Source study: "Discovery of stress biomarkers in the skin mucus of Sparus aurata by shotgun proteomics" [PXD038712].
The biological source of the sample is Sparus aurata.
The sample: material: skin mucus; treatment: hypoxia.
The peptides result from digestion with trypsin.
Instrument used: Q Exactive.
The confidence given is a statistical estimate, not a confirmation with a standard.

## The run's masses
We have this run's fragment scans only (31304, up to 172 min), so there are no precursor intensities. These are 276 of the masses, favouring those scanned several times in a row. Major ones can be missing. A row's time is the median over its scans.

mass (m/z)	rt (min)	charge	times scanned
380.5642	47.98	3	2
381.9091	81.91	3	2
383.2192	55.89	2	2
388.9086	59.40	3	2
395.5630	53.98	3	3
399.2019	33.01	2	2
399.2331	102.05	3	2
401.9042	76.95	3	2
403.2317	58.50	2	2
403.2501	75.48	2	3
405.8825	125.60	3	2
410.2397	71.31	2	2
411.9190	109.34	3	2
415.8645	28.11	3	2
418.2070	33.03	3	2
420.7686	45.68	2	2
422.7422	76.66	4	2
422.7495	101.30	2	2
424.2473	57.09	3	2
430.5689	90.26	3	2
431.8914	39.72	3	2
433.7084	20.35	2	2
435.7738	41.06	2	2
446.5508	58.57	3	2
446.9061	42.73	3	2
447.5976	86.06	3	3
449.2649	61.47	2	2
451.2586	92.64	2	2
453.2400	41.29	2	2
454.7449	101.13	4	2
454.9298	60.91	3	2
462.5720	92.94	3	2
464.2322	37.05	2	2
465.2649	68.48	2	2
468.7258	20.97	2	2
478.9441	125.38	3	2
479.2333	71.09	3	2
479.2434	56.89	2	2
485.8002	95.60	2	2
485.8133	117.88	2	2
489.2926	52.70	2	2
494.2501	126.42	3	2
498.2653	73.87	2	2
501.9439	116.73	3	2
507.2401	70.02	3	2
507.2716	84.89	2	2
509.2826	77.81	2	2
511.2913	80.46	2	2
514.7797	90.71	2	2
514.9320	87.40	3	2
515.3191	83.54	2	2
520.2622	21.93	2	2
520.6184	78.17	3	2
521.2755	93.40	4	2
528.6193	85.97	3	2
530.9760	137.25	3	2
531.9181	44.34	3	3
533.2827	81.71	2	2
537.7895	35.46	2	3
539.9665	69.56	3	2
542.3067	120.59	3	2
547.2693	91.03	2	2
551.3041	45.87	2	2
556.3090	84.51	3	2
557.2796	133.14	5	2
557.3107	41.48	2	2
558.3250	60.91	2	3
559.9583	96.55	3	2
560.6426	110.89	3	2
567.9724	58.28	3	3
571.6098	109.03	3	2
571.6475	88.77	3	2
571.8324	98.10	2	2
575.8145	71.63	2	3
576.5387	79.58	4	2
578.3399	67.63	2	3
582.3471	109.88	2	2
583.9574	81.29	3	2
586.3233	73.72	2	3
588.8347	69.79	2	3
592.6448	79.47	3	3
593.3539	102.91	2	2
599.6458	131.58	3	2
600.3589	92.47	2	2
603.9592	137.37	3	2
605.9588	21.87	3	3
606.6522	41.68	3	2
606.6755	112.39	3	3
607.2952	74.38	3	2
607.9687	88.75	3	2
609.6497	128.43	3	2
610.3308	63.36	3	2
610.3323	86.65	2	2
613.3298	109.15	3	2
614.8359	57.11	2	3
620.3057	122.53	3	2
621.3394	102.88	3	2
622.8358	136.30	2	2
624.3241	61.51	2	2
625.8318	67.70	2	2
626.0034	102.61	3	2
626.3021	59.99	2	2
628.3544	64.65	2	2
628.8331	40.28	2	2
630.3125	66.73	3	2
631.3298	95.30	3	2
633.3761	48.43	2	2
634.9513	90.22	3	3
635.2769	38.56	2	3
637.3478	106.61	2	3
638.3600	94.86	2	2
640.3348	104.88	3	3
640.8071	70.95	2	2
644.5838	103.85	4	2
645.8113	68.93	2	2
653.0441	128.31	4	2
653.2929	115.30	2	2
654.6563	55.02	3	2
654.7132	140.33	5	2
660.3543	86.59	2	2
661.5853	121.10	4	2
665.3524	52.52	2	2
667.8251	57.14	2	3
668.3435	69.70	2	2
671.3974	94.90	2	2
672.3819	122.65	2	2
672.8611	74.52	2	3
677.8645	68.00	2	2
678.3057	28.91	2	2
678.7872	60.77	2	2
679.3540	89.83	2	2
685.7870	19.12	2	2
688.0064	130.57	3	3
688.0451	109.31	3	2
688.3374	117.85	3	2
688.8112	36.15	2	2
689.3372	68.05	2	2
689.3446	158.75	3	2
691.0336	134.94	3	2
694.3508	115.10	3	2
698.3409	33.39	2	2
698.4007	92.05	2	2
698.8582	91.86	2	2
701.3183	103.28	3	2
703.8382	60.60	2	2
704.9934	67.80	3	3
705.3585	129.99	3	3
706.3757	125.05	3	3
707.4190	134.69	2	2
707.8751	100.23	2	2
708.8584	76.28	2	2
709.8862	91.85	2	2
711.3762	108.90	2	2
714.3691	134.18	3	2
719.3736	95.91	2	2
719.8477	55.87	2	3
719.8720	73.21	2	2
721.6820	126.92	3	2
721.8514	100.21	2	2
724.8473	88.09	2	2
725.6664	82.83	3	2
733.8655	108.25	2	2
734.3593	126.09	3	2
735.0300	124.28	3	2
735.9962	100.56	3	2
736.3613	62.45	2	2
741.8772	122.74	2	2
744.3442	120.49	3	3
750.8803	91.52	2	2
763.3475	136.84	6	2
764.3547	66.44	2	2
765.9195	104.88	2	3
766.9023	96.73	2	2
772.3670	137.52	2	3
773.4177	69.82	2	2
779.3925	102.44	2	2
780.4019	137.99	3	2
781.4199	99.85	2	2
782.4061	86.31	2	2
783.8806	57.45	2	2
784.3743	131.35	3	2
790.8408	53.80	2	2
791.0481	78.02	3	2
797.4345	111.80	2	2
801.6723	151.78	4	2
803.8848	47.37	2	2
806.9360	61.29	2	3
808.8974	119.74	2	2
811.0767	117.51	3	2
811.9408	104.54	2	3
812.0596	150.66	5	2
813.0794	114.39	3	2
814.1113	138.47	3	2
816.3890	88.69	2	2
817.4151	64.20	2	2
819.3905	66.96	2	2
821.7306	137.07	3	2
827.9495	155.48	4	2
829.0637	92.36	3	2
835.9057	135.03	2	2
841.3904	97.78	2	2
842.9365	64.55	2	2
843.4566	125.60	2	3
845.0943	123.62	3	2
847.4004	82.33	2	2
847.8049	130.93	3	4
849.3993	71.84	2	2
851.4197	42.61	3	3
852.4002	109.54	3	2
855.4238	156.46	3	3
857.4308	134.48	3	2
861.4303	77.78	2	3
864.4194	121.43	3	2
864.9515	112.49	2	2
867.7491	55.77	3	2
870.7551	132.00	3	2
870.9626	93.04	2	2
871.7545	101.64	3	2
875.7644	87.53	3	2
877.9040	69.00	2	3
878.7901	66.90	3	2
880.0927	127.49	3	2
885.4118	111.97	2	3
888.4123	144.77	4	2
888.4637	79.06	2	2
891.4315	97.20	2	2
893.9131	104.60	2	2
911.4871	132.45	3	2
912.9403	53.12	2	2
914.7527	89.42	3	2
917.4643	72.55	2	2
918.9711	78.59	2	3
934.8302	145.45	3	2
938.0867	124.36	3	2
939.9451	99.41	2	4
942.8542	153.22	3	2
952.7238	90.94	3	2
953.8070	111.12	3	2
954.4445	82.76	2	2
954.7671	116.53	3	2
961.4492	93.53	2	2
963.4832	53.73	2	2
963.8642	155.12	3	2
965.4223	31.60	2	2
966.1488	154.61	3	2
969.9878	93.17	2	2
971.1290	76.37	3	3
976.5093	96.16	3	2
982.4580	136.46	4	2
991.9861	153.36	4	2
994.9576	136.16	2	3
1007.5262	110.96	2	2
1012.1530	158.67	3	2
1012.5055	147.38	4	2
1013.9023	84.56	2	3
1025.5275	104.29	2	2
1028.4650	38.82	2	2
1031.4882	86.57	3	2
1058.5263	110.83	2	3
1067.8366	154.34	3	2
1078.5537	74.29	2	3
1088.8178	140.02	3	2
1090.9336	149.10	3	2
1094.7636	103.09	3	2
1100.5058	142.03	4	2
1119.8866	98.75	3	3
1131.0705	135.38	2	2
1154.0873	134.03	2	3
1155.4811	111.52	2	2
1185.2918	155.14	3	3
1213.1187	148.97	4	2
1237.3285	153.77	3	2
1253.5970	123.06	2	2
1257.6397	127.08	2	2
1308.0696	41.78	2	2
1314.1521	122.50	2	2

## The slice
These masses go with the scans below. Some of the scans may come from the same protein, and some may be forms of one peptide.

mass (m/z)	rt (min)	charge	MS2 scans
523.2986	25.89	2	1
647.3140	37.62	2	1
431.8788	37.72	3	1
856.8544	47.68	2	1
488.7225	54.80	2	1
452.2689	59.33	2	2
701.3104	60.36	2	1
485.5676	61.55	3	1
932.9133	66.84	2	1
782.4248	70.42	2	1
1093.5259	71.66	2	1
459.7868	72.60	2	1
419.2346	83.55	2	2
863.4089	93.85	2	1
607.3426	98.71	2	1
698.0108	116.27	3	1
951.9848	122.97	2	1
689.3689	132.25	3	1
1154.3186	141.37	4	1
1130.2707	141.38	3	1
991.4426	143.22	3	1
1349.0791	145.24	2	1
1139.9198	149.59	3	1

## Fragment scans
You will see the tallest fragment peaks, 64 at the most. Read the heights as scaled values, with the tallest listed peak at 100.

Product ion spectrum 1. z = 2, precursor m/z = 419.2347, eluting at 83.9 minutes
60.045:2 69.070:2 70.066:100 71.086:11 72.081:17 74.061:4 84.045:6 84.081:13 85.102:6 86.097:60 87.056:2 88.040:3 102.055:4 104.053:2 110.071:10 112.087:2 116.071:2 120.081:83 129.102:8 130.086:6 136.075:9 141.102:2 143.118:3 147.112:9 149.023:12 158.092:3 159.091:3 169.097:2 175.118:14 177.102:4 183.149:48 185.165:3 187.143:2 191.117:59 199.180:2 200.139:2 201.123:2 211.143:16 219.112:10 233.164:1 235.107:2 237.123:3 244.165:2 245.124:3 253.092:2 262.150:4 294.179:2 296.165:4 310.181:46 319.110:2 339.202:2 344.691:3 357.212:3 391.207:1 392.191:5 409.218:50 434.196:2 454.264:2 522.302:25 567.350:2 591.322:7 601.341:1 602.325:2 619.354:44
Best candidate: AFPIFSR - confident
From: Aminopeptidase like 1 (NPEPL1, A0A671YI76)
Annotated peaks: {"Imm-S": 60.045, "Imm-P": 70.066, "Imm-L/I": 86.097, "Imm-R-NH3": 112.087, "Imm-F": 120.081, "y1-NH3": 158.092, "y1": 175.118, "internal PI-CO": 183.149, "a2": 191.117, "internal PI": 211.143, "b2": 219.112, "internal FS": 235.107, "y2-NH3": 245.124, "y2": 262.150, "y5^2+": 310.181, "y3-H2O": 391.207, "y3-NH3": 392.191, "y3": 409.218, "y4": 522.302, "y5-H2O": 601.341, "y5-NH3": 602.325, "y5": 619.354}
Another precursor seems to contribute: DKLPIPPAFTR, charge 3, m/z 418.91; its peaks: b3 357.212, b4 454.264, b5 567.350, y5 591.322

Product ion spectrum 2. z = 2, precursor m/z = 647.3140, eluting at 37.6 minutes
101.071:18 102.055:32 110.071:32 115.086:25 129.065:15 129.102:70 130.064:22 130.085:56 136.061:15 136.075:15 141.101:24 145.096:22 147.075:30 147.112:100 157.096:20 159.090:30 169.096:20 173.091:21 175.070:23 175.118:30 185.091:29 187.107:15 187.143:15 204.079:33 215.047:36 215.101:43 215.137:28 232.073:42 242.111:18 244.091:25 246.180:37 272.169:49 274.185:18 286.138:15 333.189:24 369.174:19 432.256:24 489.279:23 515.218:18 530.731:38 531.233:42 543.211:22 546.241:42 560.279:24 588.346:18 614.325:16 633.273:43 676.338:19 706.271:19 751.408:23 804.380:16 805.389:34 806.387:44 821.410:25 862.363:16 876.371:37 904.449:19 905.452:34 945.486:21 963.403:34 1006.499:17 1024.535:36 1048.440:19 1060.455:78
Best candidate: SSSSGHYVGWVK - confident
From: Ubiquitin carboxyl-terminal hydrolase (USP14, A0A671Y160)
Annotated peaks: {"Imm-H": 110.071, "y1-H2O": 129.102, "y1-NH3": 130.085, "Imm-Y": 136.075, "a2": 147.075, "y1": 147.112, "Imm-W": 159.090, "b2": 175.070, "b3-H2O": 244.091, "y2": 246.180, "y3": 432.256, "y4": 489.279, "a6": 515.218, "b6": 543.211, "y10^2+": 560.279, "y5": 588.346, "b7": 706.271, "y6": 751.408, "b9": 862.363, "y8": 945.486, "b10": 1048.440}

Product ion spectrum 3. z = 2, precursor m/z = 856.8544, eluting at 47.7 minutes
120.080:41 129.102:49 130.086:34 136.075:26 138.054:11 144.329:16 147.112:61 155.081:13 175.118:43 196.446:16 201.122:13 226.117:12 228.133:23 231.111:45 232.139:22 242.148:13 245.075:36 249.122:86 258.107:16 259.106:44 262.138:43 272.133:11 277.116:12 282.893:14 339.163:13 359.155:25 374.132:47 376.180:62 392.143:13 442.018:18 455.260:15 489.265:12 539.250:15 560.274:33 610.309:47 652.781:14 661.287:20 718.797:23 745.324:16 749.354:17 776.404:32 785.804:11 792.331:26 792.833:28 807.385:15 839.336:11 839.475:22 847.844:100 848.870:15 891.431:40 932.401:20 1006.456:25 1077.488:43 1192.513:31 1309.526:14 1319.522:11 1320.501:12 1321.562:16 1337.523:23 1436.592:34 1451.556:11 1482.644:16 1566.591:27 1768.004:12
Best candidate: EFDEDADDRMINDK - confident
From: Septin 9b (SEPTIN9, A0A671V9H4)
Annotated peaks: {"Imm-F": 120.080, "y1-H2O": 129.102, "y1-NH3": 130.086, "y1": 147.112, "internal IN": 228.133, "internal DE": 245.075, "a2": 249.122, "b2-H2O": 259.106, "y2": 262.138, "internal DR": 272.133, "b2": 277.116, "y3-NH3": 359.155, "b3-H2O": 374.132, "y3": 376.180, "b3": 392.143, "y4": 489.265, "y9^2+": 539.250, "y11^2+": 661.287, "y12^2+": 718.797, "y6": 776.404, "y13^2+": 792.331, "y13^2+ 13C": 792.833, "precursor-H2O^2+": 847.844, "y7": 891.431, "y8": 1006.456, "y9": 1077.488, "y10": 1192.513, "a11": 1309.526, "b11-H2O": 1319.522, "b11-NH3": 1320.501, "y11": 1321.562, "b11": 1337.523, "y12": 1436.592, "b12": 1451.556, "b13": 1566.591}

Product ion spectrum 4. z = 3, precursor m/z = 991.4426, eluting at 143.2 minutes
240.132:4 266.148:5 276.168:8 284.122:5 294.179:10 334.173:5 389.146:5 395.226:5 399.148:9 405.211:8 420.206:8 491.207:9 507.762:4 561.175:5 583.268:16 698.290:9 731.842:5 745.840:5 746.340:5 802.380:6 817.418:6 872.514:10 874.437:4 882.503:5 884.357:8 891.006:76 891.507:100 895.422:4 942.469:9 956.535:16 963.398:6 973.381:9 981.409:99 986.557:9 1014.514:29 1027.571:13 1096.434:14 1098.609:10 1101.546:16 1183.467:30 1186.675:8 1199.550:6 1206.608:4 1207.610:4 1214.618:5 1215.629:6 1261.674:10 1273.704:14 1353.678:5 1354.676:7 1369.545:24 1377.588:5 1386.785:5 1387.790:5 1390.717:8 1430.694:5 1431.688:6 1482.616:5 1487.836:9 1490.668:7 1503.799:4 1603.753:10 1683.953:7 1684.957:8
Best candidate: FKEPPAFGPMC(cam)DLLWSDPGEDYGSEK - confident
From: Serine/threonine-protein phosphatase (LOC115592682, A0A671XG56)
Annotated peaks: {"internal PPA": 266.148, "b2": 276.168, "internal PGE": 284.122, "internal C(cam)DL": 389.146, "internal DPGE": 399.148, "b3": 405.211, "y4": 420.206, "y9^2+": 491.207, "y5": 583.268, "y6": 698.290, "b13^2+": 745.840, "b13^2+ 13C": 746.340, "b14^2+": 802.380, "b7": 817.418, "b8": 874.437, "y8": 884.357, "b15^2+": 895.422, "y9-H2O": 963.398, "y9": 981.409, "y10": 1096.434, "y11": 1183.467, "y12": 1369.545, "b12": 1377.588, "y13": 1482.616, "b13": 1490.668, "b14": 1603.753}
Another precursor seems to contribute: LAEADQSHLLQFWSELSPAEQAELTR, charge 3, m/z 990.49; its peaks: y9 1014.514, y10 1101.546, b11 1206.608, b12 1353.678, y13 1430.694

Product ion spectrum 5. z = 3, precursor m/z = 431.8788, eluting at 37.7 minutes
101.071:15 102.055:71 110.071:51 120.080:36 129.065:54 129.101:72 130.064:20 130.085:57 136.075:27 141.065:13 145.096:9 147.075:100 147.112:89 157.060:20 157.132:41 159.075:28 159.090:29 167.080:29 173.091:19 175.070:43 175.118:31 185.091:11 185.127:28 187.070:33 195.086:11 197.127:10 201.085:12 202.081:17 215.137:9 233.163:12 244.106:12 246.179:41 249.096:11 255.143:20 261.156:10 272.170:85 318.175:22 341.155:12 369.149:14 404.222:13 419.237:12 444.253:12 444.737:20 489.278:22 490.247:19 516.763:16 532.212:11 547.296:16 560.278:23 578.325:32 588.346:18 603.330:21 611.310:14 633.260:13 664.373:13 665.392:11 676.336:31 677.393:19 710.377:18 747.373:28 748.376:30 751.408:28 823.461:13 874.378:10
The same neutral mass as scan 2, in a different charge state and at about the same time. Shared peaks include scan 2's b2, y1, y2, y4, y5, y6 and y10^2+.
Best candidate: SSSSGHYVGWVK - confident
From: Ubiquitin carboxyl-terminal hydrolase (USP14, A0A671Y160)
Annotated peaks: {"Imm-H": 110.071, "y1-H2O": 129.101, "y1-NH3": 130.085, "Imm-Y": 136.075, "a2": 147.075, "y1": 147.112, "b2-H2O": 157.060, "Imm-W": 159.090, "b2": 175.070, "y2": 246.179, "internal SSGH": 369.149, "y7^2+": 444.737, "y4": 489.278, "y9^2+": 516.763, "y10^2+": 560.278, "y5": 588.346, "y6": 751.408}
Another precursor seems to contribute: LAEQFPR, charge 2, m/z 430.73; its peaks: y1 175.118, b2 185.127, y2 272.170, y3 419.237, y4 547.296, y5 676.336, y6 747.373

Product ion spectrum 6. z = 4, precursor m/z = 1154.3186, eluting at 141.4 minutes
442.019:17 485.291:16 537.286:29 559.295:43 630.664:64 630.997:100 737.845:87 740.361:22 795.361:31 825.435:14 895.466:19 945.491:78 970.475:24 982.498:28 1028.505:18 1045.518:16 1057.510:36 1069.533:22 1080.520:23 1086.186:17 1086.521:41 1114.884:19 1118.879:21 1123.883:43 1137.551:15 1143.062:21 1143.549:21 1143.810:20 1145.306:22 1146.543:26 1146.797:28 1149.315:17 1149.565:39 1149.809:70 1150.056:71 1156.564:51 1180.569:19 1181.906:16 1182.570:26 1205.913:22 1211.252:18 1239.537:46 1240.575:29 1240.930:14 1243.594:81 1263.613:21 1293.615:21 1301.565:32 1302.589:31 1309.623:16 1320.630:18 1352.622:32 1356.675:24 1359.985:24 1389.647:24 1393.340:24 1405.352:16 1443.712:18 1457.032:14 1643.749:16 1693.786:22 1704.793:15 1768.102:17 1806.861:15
Best candidate: no reliable match

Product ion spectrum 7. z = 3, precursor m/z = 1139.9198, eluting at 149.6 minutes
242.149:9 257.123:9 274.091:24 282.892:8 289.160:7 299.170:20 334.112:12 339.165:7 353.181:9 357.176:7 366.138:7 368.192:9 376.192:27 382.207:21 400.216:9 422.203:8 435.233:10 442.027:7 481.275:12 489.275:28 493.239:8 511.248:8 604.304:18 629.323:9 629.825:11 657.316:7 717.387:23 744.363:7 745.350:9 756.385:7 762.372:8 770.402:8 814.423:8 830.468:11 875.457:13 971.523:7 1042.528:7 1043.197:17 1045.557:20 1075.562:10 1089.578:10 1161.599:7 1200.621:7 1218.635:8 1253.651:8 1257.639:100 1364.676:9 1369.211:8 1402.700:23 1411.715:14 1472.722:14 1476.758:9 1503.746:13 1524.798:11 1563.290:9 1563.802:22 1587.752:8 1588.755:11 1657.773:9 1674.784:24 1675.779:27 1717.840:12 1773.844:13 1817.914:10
Best candidate: QIQSAYALLTEVQQAVSDSQPDSQILDLSNR - probable
From: Poly [ADP-ribose] polymerase (PARP1, A0A671XE96)
Annotated peaks: {"b2": 242.149, "internal QQ": 257.123, "y2": 289.160, "internal QAV": 299.170, "internal EVQ-H2O": 339.165, "b3-NH3": 353.181, "internal EVQ": 357.176, "y3": 376.192, "internal IQSA": 400.216, "y4": 489.275, "b5-NH3": 511.248, "y5": 604.304, "y11^2+": 629.323, "y11^2+ 13C": 629.825, "y6": 717.387, "b7-H2O": 744.363, "b7-NH3": 745.350, "b7": 762.372, "y7": 830.468, "b8": 875.457, "b9-NH3": 971.523, "y9": 1045.557, "b10": 1089.578, "b11-H2O": 1200.621, "b11": 1218.635, "y11": 1257.639, "y13": 1472.722, "y14": 1587.752, "y14 13C": 1588.755, "y15-NH3": 1657.773, "y15": 1674.784, "y15 13C": 1675.779, "y16": 1773.844}

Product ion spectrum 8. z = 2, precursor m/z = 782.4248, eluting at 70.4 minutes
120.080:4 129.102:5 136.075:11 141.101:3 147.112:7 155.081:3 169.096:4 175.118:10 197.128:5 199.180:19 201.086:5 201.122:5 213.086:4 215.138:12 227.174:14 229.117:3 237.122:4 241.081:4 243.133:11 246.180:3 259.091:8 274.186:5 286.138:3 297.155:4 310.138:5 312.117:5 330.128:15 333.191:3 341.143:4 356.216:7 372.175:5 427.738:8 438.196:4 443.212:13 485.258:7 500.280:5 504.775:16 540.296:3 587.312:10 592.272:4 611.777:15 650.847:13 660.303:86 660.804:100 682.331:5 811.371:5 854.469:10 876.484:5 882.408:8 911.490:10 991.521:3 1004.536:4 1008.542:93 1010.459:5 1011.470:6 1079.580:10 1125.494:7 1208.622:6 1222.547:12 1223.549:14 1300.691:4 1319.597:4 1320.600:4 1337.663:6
Best candidate: IIEEAPGPGISPEVR - confident
From: Methylcrotonoyl-CoA carboxylase subunit alpha, mitochondrial (MCCC1, A0A671UIY4)
Annotated peaks: {"y1": 175.118, "a2": 199.180, "b2": 227.174, "y2": 274.186, "internal EEA-H2O": 312.117, "internal EEA": 330.128, "b3": 356.216, "internal IEE": 372.175, "y8^2+": 427.738, "internal IEEA": 443.212, "b4": 485.258, "y4": 500.280, "y10^2+": 504.775, "y11^2+": 540.296, "y5": 587.312, "y8": 854.469, "y9": 911.490, "y10-NH3": 991.521, "y10": 1008.542, "y11": 1079.580, "y12": 1208.622, "y13": 1337.663}
Another precursor seems to contribute: ELPPDQAEYC(cam)IAR, charge 2, m/z 781.37; its peaks: b2 243.133, y5 682.331, y6 811.371, y7 882.408, y9 1125.494, y10 1222.547, y11 1319.597

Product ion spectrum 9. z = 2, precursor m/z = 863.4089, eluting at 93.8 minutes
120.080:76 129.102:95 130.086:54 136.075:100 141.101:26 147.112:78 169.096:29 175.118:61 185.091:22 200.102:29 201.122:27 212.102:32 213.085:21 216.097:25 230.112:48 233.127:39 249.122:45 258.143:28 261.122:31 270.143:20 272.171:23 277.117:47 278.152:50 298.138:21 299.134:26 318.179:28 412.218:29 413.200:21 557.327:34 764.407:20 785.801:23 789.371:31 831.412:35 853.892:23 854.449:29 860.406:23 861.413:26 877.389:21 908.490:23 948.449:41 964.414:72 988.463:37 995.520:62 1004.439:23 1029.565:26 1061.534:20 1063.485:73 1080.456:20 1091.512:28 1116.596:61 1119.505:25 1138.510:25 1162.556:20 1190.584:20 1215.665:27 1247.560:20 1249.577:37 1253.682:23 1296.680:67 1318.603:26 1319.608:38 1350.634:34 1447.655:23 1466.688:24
Best candidate: EFVTSVVSC(cam)C(cam)PAELK - confident
From: Alanyl-tRNA synthetase domain containing 1 (AARSD1, A0A671U1Q3)
Annotated peaks: {"Imm-F": 120.080, "y1-H2O": 129.102, "y1-NH3": 130.086, "y1": 147.112, "a2": 249.122, "b2": 277.117, "internal PAE": 298.138, "y5": 557.327, "y7": 877.389, "y8": 964.414, "y9": 1063.485, "y10": 1162.556, "y11": 1249.577, "y12": 1350.634}

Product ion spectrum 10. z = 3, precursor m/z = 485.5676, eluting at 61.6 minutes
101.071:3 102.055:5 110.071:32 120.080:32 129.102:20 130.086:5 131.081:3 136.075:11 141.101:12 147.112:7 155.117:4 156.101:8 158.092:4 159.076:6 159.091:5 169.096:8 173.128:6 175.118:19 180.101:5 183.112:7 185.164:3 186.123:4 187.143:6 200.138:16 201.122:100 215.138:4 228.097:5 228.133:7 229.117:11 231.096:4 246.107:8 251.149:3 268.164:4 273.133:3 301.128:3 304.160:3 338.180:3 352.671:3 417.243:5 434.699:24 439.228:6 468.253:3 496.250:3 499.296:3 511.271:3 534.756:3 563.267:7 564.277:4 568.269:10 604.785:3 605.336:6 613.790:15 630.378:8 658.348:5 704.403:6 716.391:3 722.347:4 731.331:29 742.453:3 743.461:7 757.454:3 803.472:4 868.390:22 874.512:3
Best candidate: DITGSIHYETYR - confident
From: Septin 9b (SEPTIN9, A0A671V9H4)
Annotated peaks: {"Imm-E": 102.055, "Imm-H": 110.071, "internal TG-CO": 131.081, "Imm-Y": 136.075, "y1-NH3": 158.092, "internal TG": 159.076, "y1": 175.118, "internal IT-CO": 187.143, "a2": 201.122, "internal IT": 215.138, "internal TGS-H2O": 228.097, "b2": 229.117, "internal ET": 231.096, "internal TGS": 246.107, "internal IH": 251.149, "internal HY-CO": 273.133, "internal HY": 301.128, "y2": 338.180, "y6^2+": 434.699, "y3": 439.228, "y8^2+": 534.756, "y9^2+": 563.267, "y4": 568.269, "y10-H2O^2+": 604.785, "y10^2+": 613.790, "y5": 731.331, "y6": 868.390}

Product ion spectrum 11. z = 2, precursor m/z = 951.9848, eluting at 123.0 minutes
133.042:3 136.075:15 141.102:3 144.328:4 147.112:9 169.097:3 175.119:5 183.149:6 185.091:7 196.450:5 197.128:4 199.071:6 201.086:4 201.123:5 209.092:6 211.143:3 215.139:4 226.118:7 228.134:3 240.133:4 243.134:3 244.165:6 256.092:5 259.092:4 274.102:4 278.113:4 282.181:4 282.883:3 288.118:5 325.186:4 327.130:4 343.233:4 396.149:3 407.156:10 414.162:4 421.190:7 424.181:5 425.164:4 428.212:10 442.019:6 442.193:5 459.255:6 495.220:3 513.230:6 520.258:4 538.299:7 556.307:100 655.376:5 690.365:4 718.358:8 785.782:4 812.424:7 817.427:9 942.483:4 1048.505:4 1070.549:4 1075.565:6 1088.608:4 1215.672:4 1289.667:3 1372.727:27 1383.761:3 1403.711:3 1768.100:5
Best candidate: GSEASVPSIC(cam)FLVPPTNK - probable
From: Plectin (pleca, A0A671YRC3)
Annotated peaks: {"Imm-C(cam)": 133.042, "y1": 147.112, "internal PS": 185.091, "internal VP": 197.128, "internal EA": 201.086, "internal SI": 201.123, "b3-H2O": 256.092, "b3": 274.102, "internal SEA": 288.118, "b4-H2O": 327.130, "b5-H2O": 414.162, "internal IC(cam)F": 421.190, "y4": 459.255, "b6-H2O": 513.230, "internal C(cam)FLV": 520.258, "y5-H2O": 538.299, "y5": 556.307, "y6": 655.376, "internal PSIC(cam)FL": 718.358, "y9": 1075.565, "y12": 1372.727}

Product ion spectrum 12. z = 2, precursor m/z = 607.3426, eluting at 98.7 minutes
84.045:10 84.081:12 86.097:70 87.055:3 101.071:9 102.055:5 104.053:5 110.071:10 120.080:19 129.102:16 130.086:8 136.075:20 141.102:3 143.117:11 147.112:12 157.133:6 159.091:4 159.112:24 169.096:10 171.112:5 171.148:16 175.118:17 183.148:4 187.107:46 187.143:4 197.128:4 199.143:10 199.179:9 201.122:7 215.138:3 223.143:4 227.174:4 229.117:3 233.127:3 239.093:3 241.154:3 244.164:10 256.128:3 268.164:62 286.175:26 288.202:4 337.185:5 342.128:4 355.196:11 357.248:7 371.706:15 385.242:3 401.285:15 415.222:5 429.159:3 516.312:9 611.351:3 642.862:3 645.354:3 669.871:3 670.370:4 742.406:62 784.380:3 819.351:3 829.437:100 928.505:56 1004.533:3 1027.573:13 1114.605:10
Best candidate: VSVVSPEDILR - confident
From: Ubiquitin carboxyl-terminal hydrolase (USP14, A0A671Y160)
Annotated peaks: {"Imm-E-H2O": 84.045, "Imm-L/I": 86.097, "Imm-E": 102.055, "a2": 159.112, "b2-H2O": 169.096, "internal VV-CO": 171.148, "y1": 175.118, "b2": 187.107, "internal VV": 199.143, "internal IL-CO": 199.179, "internal DI-CO": 201.122, "internal IL": 227.174, "internal DI": 229.117, "b3-H2O": 268.164, "b3": 286.175, "y2": 288.202, "internal PED": 342.128, "a4": 357.248, "y6^2+": 371.706, "b4": 385.242, "y3": 401.285, "y7^2+": 415.222, "internal SPED": 429.159, "y4": 516.312, "y5": 645.354, "y6": 742.406, "y7": 829.437, "y8": 928.505, "y9": 1027.573, "y10": 1114.605}

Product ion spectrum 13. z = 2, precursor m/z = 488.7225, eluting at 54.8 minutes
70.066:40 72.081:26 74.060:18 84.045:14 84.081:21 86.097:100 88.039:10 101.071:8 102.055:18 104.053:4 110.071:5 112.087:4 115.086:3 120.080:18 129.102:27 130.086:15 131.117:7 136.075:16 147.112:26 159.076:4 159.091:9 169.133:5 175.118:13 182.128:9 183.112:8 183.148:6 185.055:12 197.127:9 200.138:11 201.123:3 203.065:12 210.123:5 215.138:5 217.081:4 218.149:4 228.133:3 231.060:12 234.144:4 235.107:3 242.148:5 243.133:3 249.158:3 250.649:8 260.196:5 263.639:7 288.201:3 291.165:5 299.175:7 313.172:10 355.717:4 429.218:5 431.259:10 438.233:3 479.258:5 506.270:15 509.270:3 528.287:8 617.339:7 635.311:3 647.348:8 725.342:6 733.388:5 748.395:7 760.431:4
Best candidate: DDEWGNIK - confident
From: Ubiquitin carboxyl-terminal hydrolase (USP14, A0A671Y160)
Annotated peaks: {"Imm-E-H2O": 84.045, "Imm-K-NH3": 84.081, "Imm-L/I": 86.097, "a1": 88.039, "Imm-E": 102.055, "y1-H2O": 129.102, "y1-NH3": 130.086, "y1": 147.112, "Imm-W": 159.091, "a2": 203.065, "b2": 231.060, "y2": 260.196, "y4": 431.259, "y5": 617.339}

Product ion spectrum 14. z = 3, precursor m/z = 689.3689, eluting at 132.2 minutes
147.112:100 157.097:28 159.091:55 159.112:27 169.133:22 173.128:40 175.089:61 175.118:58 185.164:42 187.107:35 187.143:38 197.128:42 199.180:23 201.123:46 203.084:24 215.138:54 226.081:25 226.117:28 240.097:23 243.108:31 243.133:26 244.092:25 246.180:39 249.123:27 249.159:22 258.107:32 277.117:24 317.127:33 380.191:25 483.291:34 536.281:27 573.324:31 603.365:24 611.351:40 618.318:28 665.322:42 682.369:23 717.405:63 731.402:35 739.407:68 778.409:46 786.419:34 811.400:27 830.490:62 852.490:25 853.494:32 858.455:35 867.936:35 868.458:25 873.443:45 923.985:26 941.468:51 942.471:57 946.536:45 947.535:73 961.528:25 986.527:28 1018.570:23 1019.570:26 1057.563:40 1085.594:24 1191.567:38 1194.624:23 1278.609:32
Best candidate: AMQELVSLHAISPWGAEVK - probable
From: Poly [ADP-ribose] polymerase (PARP1, A0A671XE96)
Annotated peaks: {"y1": 147.112, "Imm-W": 159.091, "a2": 175.089, "b2": 203.084, "internal GAE-H2O": 240.097, "y2": 246.180, "internal GAE": 258.107, "y7": 786.419, "y8": 873.443, "y17-NH3^2+": 923.985, "y9": 986.527, "y10": 1057.563, "y11": 1194.624}

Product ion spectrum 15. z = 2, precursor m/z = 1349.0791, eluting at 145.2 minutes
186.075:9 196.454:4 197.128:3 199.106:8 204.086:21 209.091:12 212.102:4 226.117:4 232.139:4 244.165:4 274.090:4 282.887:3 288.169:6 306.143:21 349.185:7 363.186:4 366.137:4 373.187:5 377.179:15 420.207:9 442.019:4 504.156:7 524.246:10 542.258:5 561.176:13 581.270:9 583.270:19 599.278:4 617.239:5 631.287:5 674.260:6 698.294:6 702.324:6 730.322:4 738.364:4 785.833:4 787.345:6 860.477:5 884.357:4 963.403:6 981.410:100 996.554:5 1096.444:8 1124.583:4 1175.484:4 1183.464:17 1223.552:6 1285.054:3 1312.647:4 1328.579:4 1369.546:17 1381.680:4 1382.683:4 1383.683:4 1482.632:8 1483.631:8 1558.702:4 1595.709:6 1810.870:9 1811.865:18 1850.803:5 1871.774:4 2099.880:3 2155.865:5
Against scan 4, the neutral mass is about 275.16 Da lighter. Shared peaks include scan 4's y5, y6, y8, y9, y10, y11, y12 and y13. Moved by the same mass: scan 4's b7 to 542.258 (b5 here), b8 to 599.278 (b6 here).
Best candidate: EPPAFGPMC(cam)DLLWSDPGEDYGSEK - confident
From: Serine/threonine-protein phosphatase (LOC115592682, A0A671XG56)
Annotated peaks: {"a2": 199.106, "b2-H2O": 209.091, "b3-H2O": 306.143, "y3": 363.186, "internal PAFG": 373.187, "b4-H2O": 377.179, "y4": 420.207, "internal PMC(cam)D": 504.156, "b5-H2O": 524.246, "b5": 542.258, "b6-H2O": 581.270, "y5": 583.270, "b6": 599.278, "internal PMC(cam)DL": 617.239, "y6": 698.294, "internal PMC(cam)DLL": 730.322, "y8": 884.357, "y9-H2O": 963.403, "y9": 981.410, "y10": 1096.444, "y11": 1183.464, "y12": 1369.546, "y13": 1482.632, "y13 13C": 1483.631, "y14": 1595.709, "y19": 2155.865}

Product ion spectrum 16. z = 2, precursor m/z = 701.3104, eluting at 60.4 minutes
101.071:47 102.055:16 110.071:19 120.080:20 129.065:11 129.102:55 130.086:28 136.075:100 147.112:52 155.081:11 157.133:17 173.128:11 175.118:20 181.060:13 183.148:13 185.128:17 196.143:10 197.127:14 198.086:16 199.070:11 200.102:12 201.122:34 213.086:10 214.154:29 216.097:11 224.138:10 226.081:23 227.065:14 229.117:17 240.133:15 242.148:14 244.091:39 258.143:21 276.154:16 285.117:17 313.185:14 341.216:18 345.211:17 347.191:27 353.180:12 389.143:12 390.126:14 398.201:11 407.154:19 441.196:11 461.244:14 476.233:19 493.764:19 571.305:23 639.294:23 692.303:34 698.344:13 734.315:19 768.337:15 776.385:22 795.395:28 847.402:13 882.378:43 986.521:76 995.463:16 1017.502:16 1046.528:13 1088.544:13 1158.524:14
Best candidate: QDYLNEYEAEK - confident
From: SWI/SNF-related matrix-associated actin-dependent regulator of chromatin subfamily E member 1 (SMARCE1, A0A671UNQ3)
Annotated peaks: {"a1": 101.071, "Imm-E": 102.055, "y1-H2O": 129.102, "y1-NH3": 130.086, "Imm-Y": 136.075, "y1": 147.112, "a2": 216.097, "b2-H2O": 226.081, "b2-NH3": 227.065, "b2": 244.091, "y2-H2O": 258.143, "y2": 276.154, "y3": 347.191, "b3-H2O": 389.143, "b3-NH3": 390.126, "b3": 407.154, "y4": 476.233, "y5": 639.294, "precursor-H2O^2+": 692.303, "y6": 768.337, "y7": 882.378, "y8": 995.463, "y9": 1158.524}
Another precursor seems to contribute: LAQAGLLAEEEEK, charge 2, m/z 700.86; its peaks: b2 185.128, b3 313.185, y6 734.315, y7 847.402, y9 1017.502, y10 1088.544

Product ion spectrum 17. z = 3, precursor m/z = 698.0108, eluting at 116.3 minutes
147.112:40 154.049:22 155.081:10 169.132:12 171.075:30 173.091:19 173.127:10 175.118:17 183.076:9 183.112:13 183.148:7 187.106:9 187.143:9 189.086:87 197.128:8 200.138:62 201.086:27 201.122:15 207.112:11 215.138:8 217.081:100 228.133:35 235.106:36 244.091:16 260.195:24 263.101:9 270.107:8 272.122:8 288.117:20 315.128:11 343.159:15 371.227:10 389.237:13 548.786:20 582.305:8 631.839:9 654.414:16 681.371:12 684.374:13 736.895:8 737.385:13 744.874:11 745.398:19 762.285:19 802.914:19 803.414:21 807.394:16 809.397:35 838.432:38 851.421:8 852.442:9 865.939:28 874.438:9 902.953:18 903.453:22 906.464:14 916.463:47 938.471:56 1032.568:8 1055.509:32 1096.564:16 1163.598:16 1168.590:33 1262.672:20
Best candidate: SEAEADQVVFDRLQDELK - confident
From: Plectin (pleca, A0A671YRC3)
Annotated peaks: {"y1": 147.112, "a2": 189.086, "b2": 217.081, "y2": 260.195, "b3-H2O": 270.107, "internal AEA": 272.122, "b3": 288.117, "internal ADQ": 315.128, "internal DQV": 343.159, "y3-H2O": 371.227, "y3": 389.237, "y9^2+": 582.305, "y10^2+": 631.839, "y11^2+": 681.371, "y6": 745.398, "y13^2+": 802.914, "y13^2+ 13C": 803.414, "y14^2+": 838.432, "y15^2+": 902.953, "y15^2+ 13C": 903.453, "y16^2+": 938.471, "y9": 1163.598, "y10": 1262.672}

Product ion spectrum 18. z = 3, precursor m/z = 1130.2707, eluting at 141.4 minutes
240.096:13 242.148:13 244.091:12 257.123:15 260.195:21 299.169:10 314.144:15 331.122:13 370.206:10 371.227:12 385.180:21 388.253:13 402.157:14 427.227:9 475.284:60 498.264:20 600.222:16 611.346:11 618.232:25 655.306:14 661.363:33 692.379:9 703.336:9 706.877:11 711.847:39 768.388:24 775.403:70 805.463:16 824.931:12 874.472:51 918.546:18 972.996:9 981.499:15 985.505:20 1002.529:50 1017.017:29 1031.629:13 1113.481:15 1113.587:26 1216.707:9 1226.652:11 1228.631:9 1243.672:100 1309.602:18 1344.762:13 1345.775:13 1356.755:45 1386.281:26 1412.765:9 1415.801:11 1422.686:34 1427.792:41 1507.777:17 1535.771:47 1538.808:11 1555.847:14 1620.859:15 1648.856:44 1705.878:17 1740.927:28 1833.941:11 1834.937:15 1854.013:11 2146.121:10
Best candidate: ASAGDSEPQNRPVLIIGQQAILQQVNWSQIK - confident
From: Aminopeptidase like 1 (NPEPL1, A0A671YI76)
Annotated peaks: {"internal LQ": 242.148, "internal AGD": 244.091, "internal QQ": 257.123, "y2": 260.195, "internal IGQ": 299.169, "internal GQQ": 314.144, "internal SAGD": 331.122, "internal LQQ": 370.206, "y3-NH3": 371.227, "internal GQQA": 385.180, "y3": 388.253, "b5": 402.157, "internal IGQQ": 427.227, "y4": 475.284, "b7-H2O": 600.222, "b7": 618.232, "b13^2+": 655.306, "y5": 661.363, "internal PQNRPV": 692.379, "b14-NH3^2+": 703.336, "b14^2+": 711.847, "b15^2+": 768.388, "y6": 775.403, "b16^2+": 824.931, "y7": 874.472, "b19^2+": 981.499, "y8-NH3": 985.505, "y8": 1002.529, "b20^2+": 1017.017, "b11": 1113.481, "y21^2+": 1216.707, "y10-NH3": 1226.652, "y10": 1243.672, "b13": 1309.602, "y11": 1356.755, "y24^2+": 1386.281, "b14": 1422.686, "y12": 1427.792, "a15": 1507.777, "b15": 1535.771, "y13": 1555.847, "a16": 1620.859, "b16": 1648.856, "b17": 1705.878, "y15": 1740.927, "b18": 1833.941, "b18 13C": 1834.937, "y16": 1854.013, "b21": 2146.121}

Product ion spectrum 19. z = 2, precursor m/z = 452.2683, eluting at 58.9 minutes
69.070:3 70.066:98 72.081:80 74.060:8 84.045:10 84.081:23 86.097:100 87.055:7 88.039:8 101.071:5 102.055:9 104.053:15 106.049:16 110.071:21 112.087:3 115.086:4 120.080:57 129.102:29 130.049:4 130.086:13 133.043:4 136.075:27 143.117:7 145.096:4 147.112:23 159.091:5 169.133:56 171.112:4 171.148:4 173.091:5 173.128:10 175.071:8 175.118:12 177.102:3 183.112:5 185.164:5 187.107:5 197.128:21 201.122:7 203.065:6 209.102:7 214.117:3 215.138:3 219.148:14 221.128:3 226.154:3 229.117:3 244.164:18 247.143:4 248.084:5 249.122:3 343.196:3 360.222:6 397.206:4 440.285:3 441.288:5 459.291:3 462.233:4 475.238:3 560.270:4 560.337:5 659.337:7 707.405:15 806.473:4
Best candidate: PVFTVNVK - confident
From: Ubiquitin carboxyl-terminal hydrolase (USP14, A0A671Y160)
Annotated peaks: {"Imm-P": 70.066, "Imm-V": 72.081, "Imm-T": 74.060, "Imm-K-NH3": 84.081, "Imm-N": 87.055, "Imm-F": 120.080, "y1-H2O": 129.102, "y1-NH3": 130.086, "y1": 147.112, "a2": 169.133, "internal TV-CO": 173.128, "internal TV-H2O": 183.112, "b2": 197.128, "internal TV": 201.122, "internal VN": 214.117, "internal VF-CO": 219.148, "internal FT-CO": 221.128, "internal VF": 247.143, "internal FT": 249.122, "y3-NH3": 343.196, "y3": 360.222, "y4": 459.291, "internal FTVN": 462.233, "y5": 560.337, "y6": 707.405, "y7": 806.473}

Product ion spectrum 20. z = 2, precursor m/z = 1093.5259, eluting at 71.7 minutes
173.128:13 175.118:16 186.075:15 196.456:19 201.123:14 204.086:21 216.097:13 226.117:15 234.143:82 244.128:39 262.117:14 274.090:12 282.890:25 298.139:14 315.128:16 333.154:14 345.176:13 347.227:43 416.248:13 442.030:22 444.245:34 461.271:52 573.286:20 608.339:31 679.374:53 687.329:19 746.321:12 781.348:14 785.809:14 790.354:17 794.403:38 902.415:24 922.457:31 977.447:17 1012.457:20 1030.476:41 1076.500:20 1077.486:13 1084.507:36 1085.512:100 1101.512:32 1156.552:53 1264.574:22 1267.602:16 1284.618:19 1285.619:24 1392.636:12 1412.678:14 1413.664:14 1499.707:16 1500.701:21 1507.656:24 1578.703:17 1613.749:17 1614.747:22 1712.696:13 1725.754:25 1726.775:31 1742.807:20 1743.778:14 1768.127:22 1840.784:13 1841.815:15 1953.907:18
Best candidate: KDTVENSQQAYQDAFNISK - confident
From: Tyrosine 3-monooxygenase/tryptophan 5-monooxygenase activation protein beta (YWHAB, A0A671UQC4)
Annotated peaks: {"internal TV-CO": 173.128, "internal TV": 201.123, "internal SQ": 216.097, "b2-H2O": 226.117, "y2": 234.143, "b2": 244.128, "internal FN": 262.117, "internal QDA": 315.128, "internal AFN": 333.154, "b3": 345.176, "y3": 347.227, "a4": 416.248, "b4": 444.245, "y4": 461.271, "b5": 573.286, "y5": 608.339, "y6": 679.374, "b6": 687.329, "b14-NH3^2+": 781.348, "y7": 794.403, "b8": 902.415, "y8": 922.457, "b9-H2O": 1012.457, "b9": 1030.476, "precursor-H2O^2+": 1084.507, "y9": 1085.512, "b10": 1101.512, "y10": 1156.552, "b11": 1264.574, "y11-NH3": 1267.602, "y11": 1284.618, "y11 13C": 1285.619, "b12": 1392.636, "y12": 1412.678, "y13": 1499.707, "y13 13C": 1500.701, "b13": 1507.656, "b14": 1578.703, "y14": 1613.749, "y14 13C": 1614.747, "b15": 1725.754, "y15": 1742.807}

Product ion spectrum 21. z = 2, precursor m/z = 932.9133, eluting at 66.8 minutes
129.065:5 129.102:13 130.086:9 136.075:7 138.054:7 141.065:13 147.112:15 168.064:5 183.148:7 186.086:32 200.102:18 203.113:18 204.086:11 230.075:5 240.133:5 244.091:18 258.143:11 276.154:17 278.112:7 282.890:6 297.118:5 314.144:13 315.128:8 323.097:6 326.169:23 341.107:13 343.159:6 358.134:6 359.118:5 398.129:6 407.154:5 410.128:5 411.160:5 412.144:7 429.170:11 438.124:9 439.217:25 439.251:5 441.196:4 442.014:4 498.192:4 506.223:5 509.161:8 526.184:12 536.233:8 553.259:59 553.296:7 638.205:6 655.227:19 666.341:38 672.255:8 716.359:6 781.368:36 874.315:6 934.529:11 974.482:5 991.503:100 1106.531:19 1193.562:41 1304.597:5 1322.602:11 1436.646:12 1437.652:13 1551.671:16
Best candidate: GGAQDNESDPIDINYEK - confident
From: Poly [ADP-ribose] polymerase (PARP1, A0A671XE96)
Annotated peaks: {"internal GA": 129.065, "y1-H2O": 129.102, "y1-NH3": 130.086, "Imm-Y": 136.075, "y1": 147.112, "b3": 186.086, "internal AQ": 200.102, "internal DN": 230.075, "internal QD": 244.091, "y2-H2O": 258.143, "y2": 276.154, "internal NY": 278.112, "b4-NH3": 297.118, "b4": 314.144, "internal AQD": 315.128, "internal DPI": 326.169, "internal DNE-H2O": 341.107, "internal DIN": 343.159, "internal QDN": 358.134, "internal DNE": 359.118, "internal NYE": 407.154, "b5-H2O": 411.160, "b5-NH3": 412.144, "b5": 429.170, "y3": 439.217, "internal PIDI": 439.251, "internal DPID": 441.196, "internal DINY": 506.223, "b6-NH3": 526.184, "y4-NH3": 536.233, "y4": 553.259, "internal PIDIN": 553.296, "b7-NH3": 655.227, "y5": 666.341, "b7": 672.255, "internal PIDINY": 716.359, "y6": 781.368, "b9": 874.315, "y8-NH3": 974.482, "y8": 991.503, "y9": 1106.531, "y10": 1193.562, "y11-H2O": 1304.597, "y11": 1322.602, "y12": 1436.646, "y12 13C": 1437.652, "y13": 1551.671}

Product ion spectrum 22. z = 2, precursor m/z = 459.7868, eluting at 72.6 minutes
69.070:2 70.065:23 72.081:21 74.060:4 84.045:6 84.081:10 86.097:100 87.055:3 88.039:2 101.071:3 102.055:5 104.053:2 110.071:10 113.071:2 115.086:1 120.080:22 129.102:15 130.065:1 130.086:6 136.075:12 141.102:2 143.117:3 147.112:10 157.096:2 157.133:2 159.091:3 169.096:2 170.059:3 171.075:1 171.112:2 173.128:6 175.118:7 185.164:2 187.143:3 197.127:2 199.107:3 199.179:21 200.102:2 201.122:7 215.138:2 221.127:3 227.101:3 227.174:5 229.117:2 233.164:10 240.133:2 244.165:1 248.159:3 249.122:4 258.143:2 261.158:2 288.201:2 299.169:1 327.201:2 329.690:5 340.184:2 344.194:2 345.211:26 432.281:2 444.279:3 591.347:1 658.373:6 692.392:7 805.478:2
Best candidate: ILTFVPTK - confident
From: F-box protein 22 (FBXO22, A0A671WF76)
Annotated peaks: {"Imm-P": 70.065, "Imm-V": 72.081, "Imm-T": 74.060, "Imm-K-NH3": 84.081, "Imm-L/I": 86.097, "Imm-F": 120.080, "y1-H2O": 129.102, "y1-NH3": 130.086, "y1": 147.112, "internal PT-CO": 171.112, "internal LT-CO": 187.143, "internal VP": 197.127, "internal PT": 199.107, "a2": 199.179, "internal LT": 215.138, "internal TF-CO": 221.127, "b2": 227.174, "y2": 248.159, "internal TF": 249.122, "y3-H2O": 327.201, "internal FVP": 344.194, "y3": 345.211, "y4": 444.279, "y5": 591.347, "y6": 692.392, "y7": 805.478}

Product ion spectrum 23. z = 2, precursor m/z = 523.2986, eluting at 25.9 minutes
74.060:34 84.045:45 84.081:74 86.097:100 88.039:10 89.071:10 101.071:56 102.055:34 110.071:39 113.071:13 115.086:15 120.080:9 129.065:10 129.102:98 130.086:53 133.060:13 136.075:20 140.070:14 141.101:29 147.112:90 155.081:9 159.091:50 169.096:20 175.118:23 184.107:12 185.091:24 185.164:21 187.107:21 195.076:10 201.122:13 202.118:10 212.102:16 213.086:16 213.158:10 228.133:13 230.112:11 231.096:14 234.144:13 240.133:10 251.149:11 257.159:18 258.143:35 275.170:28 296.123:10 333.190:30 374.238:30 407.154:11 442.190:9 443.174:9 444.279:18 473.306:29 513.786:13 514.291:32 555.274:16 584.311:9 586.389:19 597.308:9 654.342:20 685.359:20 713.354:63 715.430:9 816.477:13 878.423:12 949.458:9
Best candidate: QTTEIVVQK - confident
From: Plectin (pleca, A0A671YRC3)
Annotated peaks: {"Imm-T": 74.060, "Imm-E-H2O": 84.045, "Imm-K-NH3": 84.081, "Imm-L/I": 86.097, "a1": 101.071, "Imm-E": 102.055, "y1-H2O": 129.102, "y1-NH3": 130.086, "y1": 147.112, "a2": 202.118, "b2-H2O": 212.102, "b2-NH3": 213.086, "b2": 230.112, "y2-H2O": 257.159, "y2-NH3": 258.143, "y2": 275.170, "y3": 374.238, "b4-H2O": 442.190, "b4-NH3": 443.174, "y4": 473.306, "precursor-H2O^2+": 514.291, "b5-H2O": 555.274, "y5": 586.389, "b6-H2O": 654.342, "y6": 715.430, "y7": 816.477}

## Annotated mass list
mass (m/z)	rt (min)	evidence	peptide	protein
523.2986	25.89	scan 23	QTTEIVVQK	pleca
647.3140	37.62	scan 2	SSSSGHYVGWVK	USP14
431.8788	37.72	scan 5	SSSSGHYVGWVK	USP14
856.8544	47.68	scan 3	EFDEDADDRMINDK	SEPTIN9
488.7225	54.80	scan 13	DDEWGNIK	USP14
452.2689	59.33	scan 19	PVFTVNVK	USP14
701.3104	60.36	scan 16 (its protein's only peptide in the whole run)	QDYLNEYEAEK	SMARCE1 (rests on one peptide)
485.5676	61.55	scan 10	DITGSIHYETYR	SEPTIN9
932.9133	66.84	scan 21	GGAQDNESDPIDINYEK	PARP1
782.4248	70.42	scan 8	IIEEAPGPGISPEVR	MCCC1
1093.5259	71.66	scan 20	KDTVENSQQAYQDAFNISK	YWHAB
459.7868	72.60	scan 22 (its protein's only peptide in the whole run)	ILTFVPTK	FBXO22 (rests on one peptide)
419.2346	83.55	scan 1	AFPIFSR	NPEPL1
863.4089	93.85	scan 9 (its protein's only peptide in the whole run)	EFVTSVVSC(cam)C(cam)PAELK	AARSD1 (rests on one peptide)
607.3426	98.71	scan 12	VSVVSPEDILR	USP14
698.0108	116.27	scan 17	SEAEADQVVFDRLQDELK	pleca
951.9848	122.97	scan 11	GSEASVPSIC(cam)FLVPPTNK	pleca
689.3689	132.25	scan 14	AMQELVSLHAISPWGAEVK	PARP1
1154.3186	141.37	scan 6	not assigned	-
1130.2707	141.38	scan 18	ASAGDSEPQNRPVLIIGQQAILQQVNWSQIK	NPEPL1
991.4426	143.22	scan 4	FKEPPAFGPMC(cam)DLLWSDPGEDYGSEK	Serine/threonine-protein phosphatase (A0A671XG56)
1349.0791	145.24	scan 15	EPPAFGPMC(cam)DLLWSDPGEDYGSEK	Serine/threonine-protein phosphatase (A0A671XG56)
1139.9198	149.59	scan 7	QIQSAYALLTEVQQAVSDSQPDSQILDLSNR	PARP1

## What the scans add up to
- Scans 1 and 18: 2 peptides of Aminopeptidase like 1 (NPEPL1, A0A671YI76). These scans cover residues 10-40 and 130-136 of its 523 residues.
- Scans 2, 5, 12, 13 and 19: 4 peptides of Ubiquitin carboxyl-terminal hydrolase (USP14, A0A671Y160). These scans cover residues 2-9, 55-62, 429-440 and 454-464 of its 491 residues.
- Scans 3 and 10: 2 peptides of Septin 9b (SEPTIN9, A0A671V9H4). These scans cover residues 479-492 and 552-563 of its 615 residues.
- Scans 4 and 15: 2 peptides of Serine/threonine-protein phosphatase (LOC115592682, A0A671XG56). These scans cover residues 221-246 of its 520 residues.
- Scans 7, 14 and 21: 3 peptides of Poly [ADP-ribose] polymerase (PARP1, A0A671XE96). These scans cover residues 470-488, 705-735 and 780-796 of its 1014 residues.
- Scans 11, 17 and 23: 3 peptides of Plectin (pleca, A0A671YRC3). These scans cover residues 1036-1053, 1338-1355 and 2615-2623 of its 4731 residues.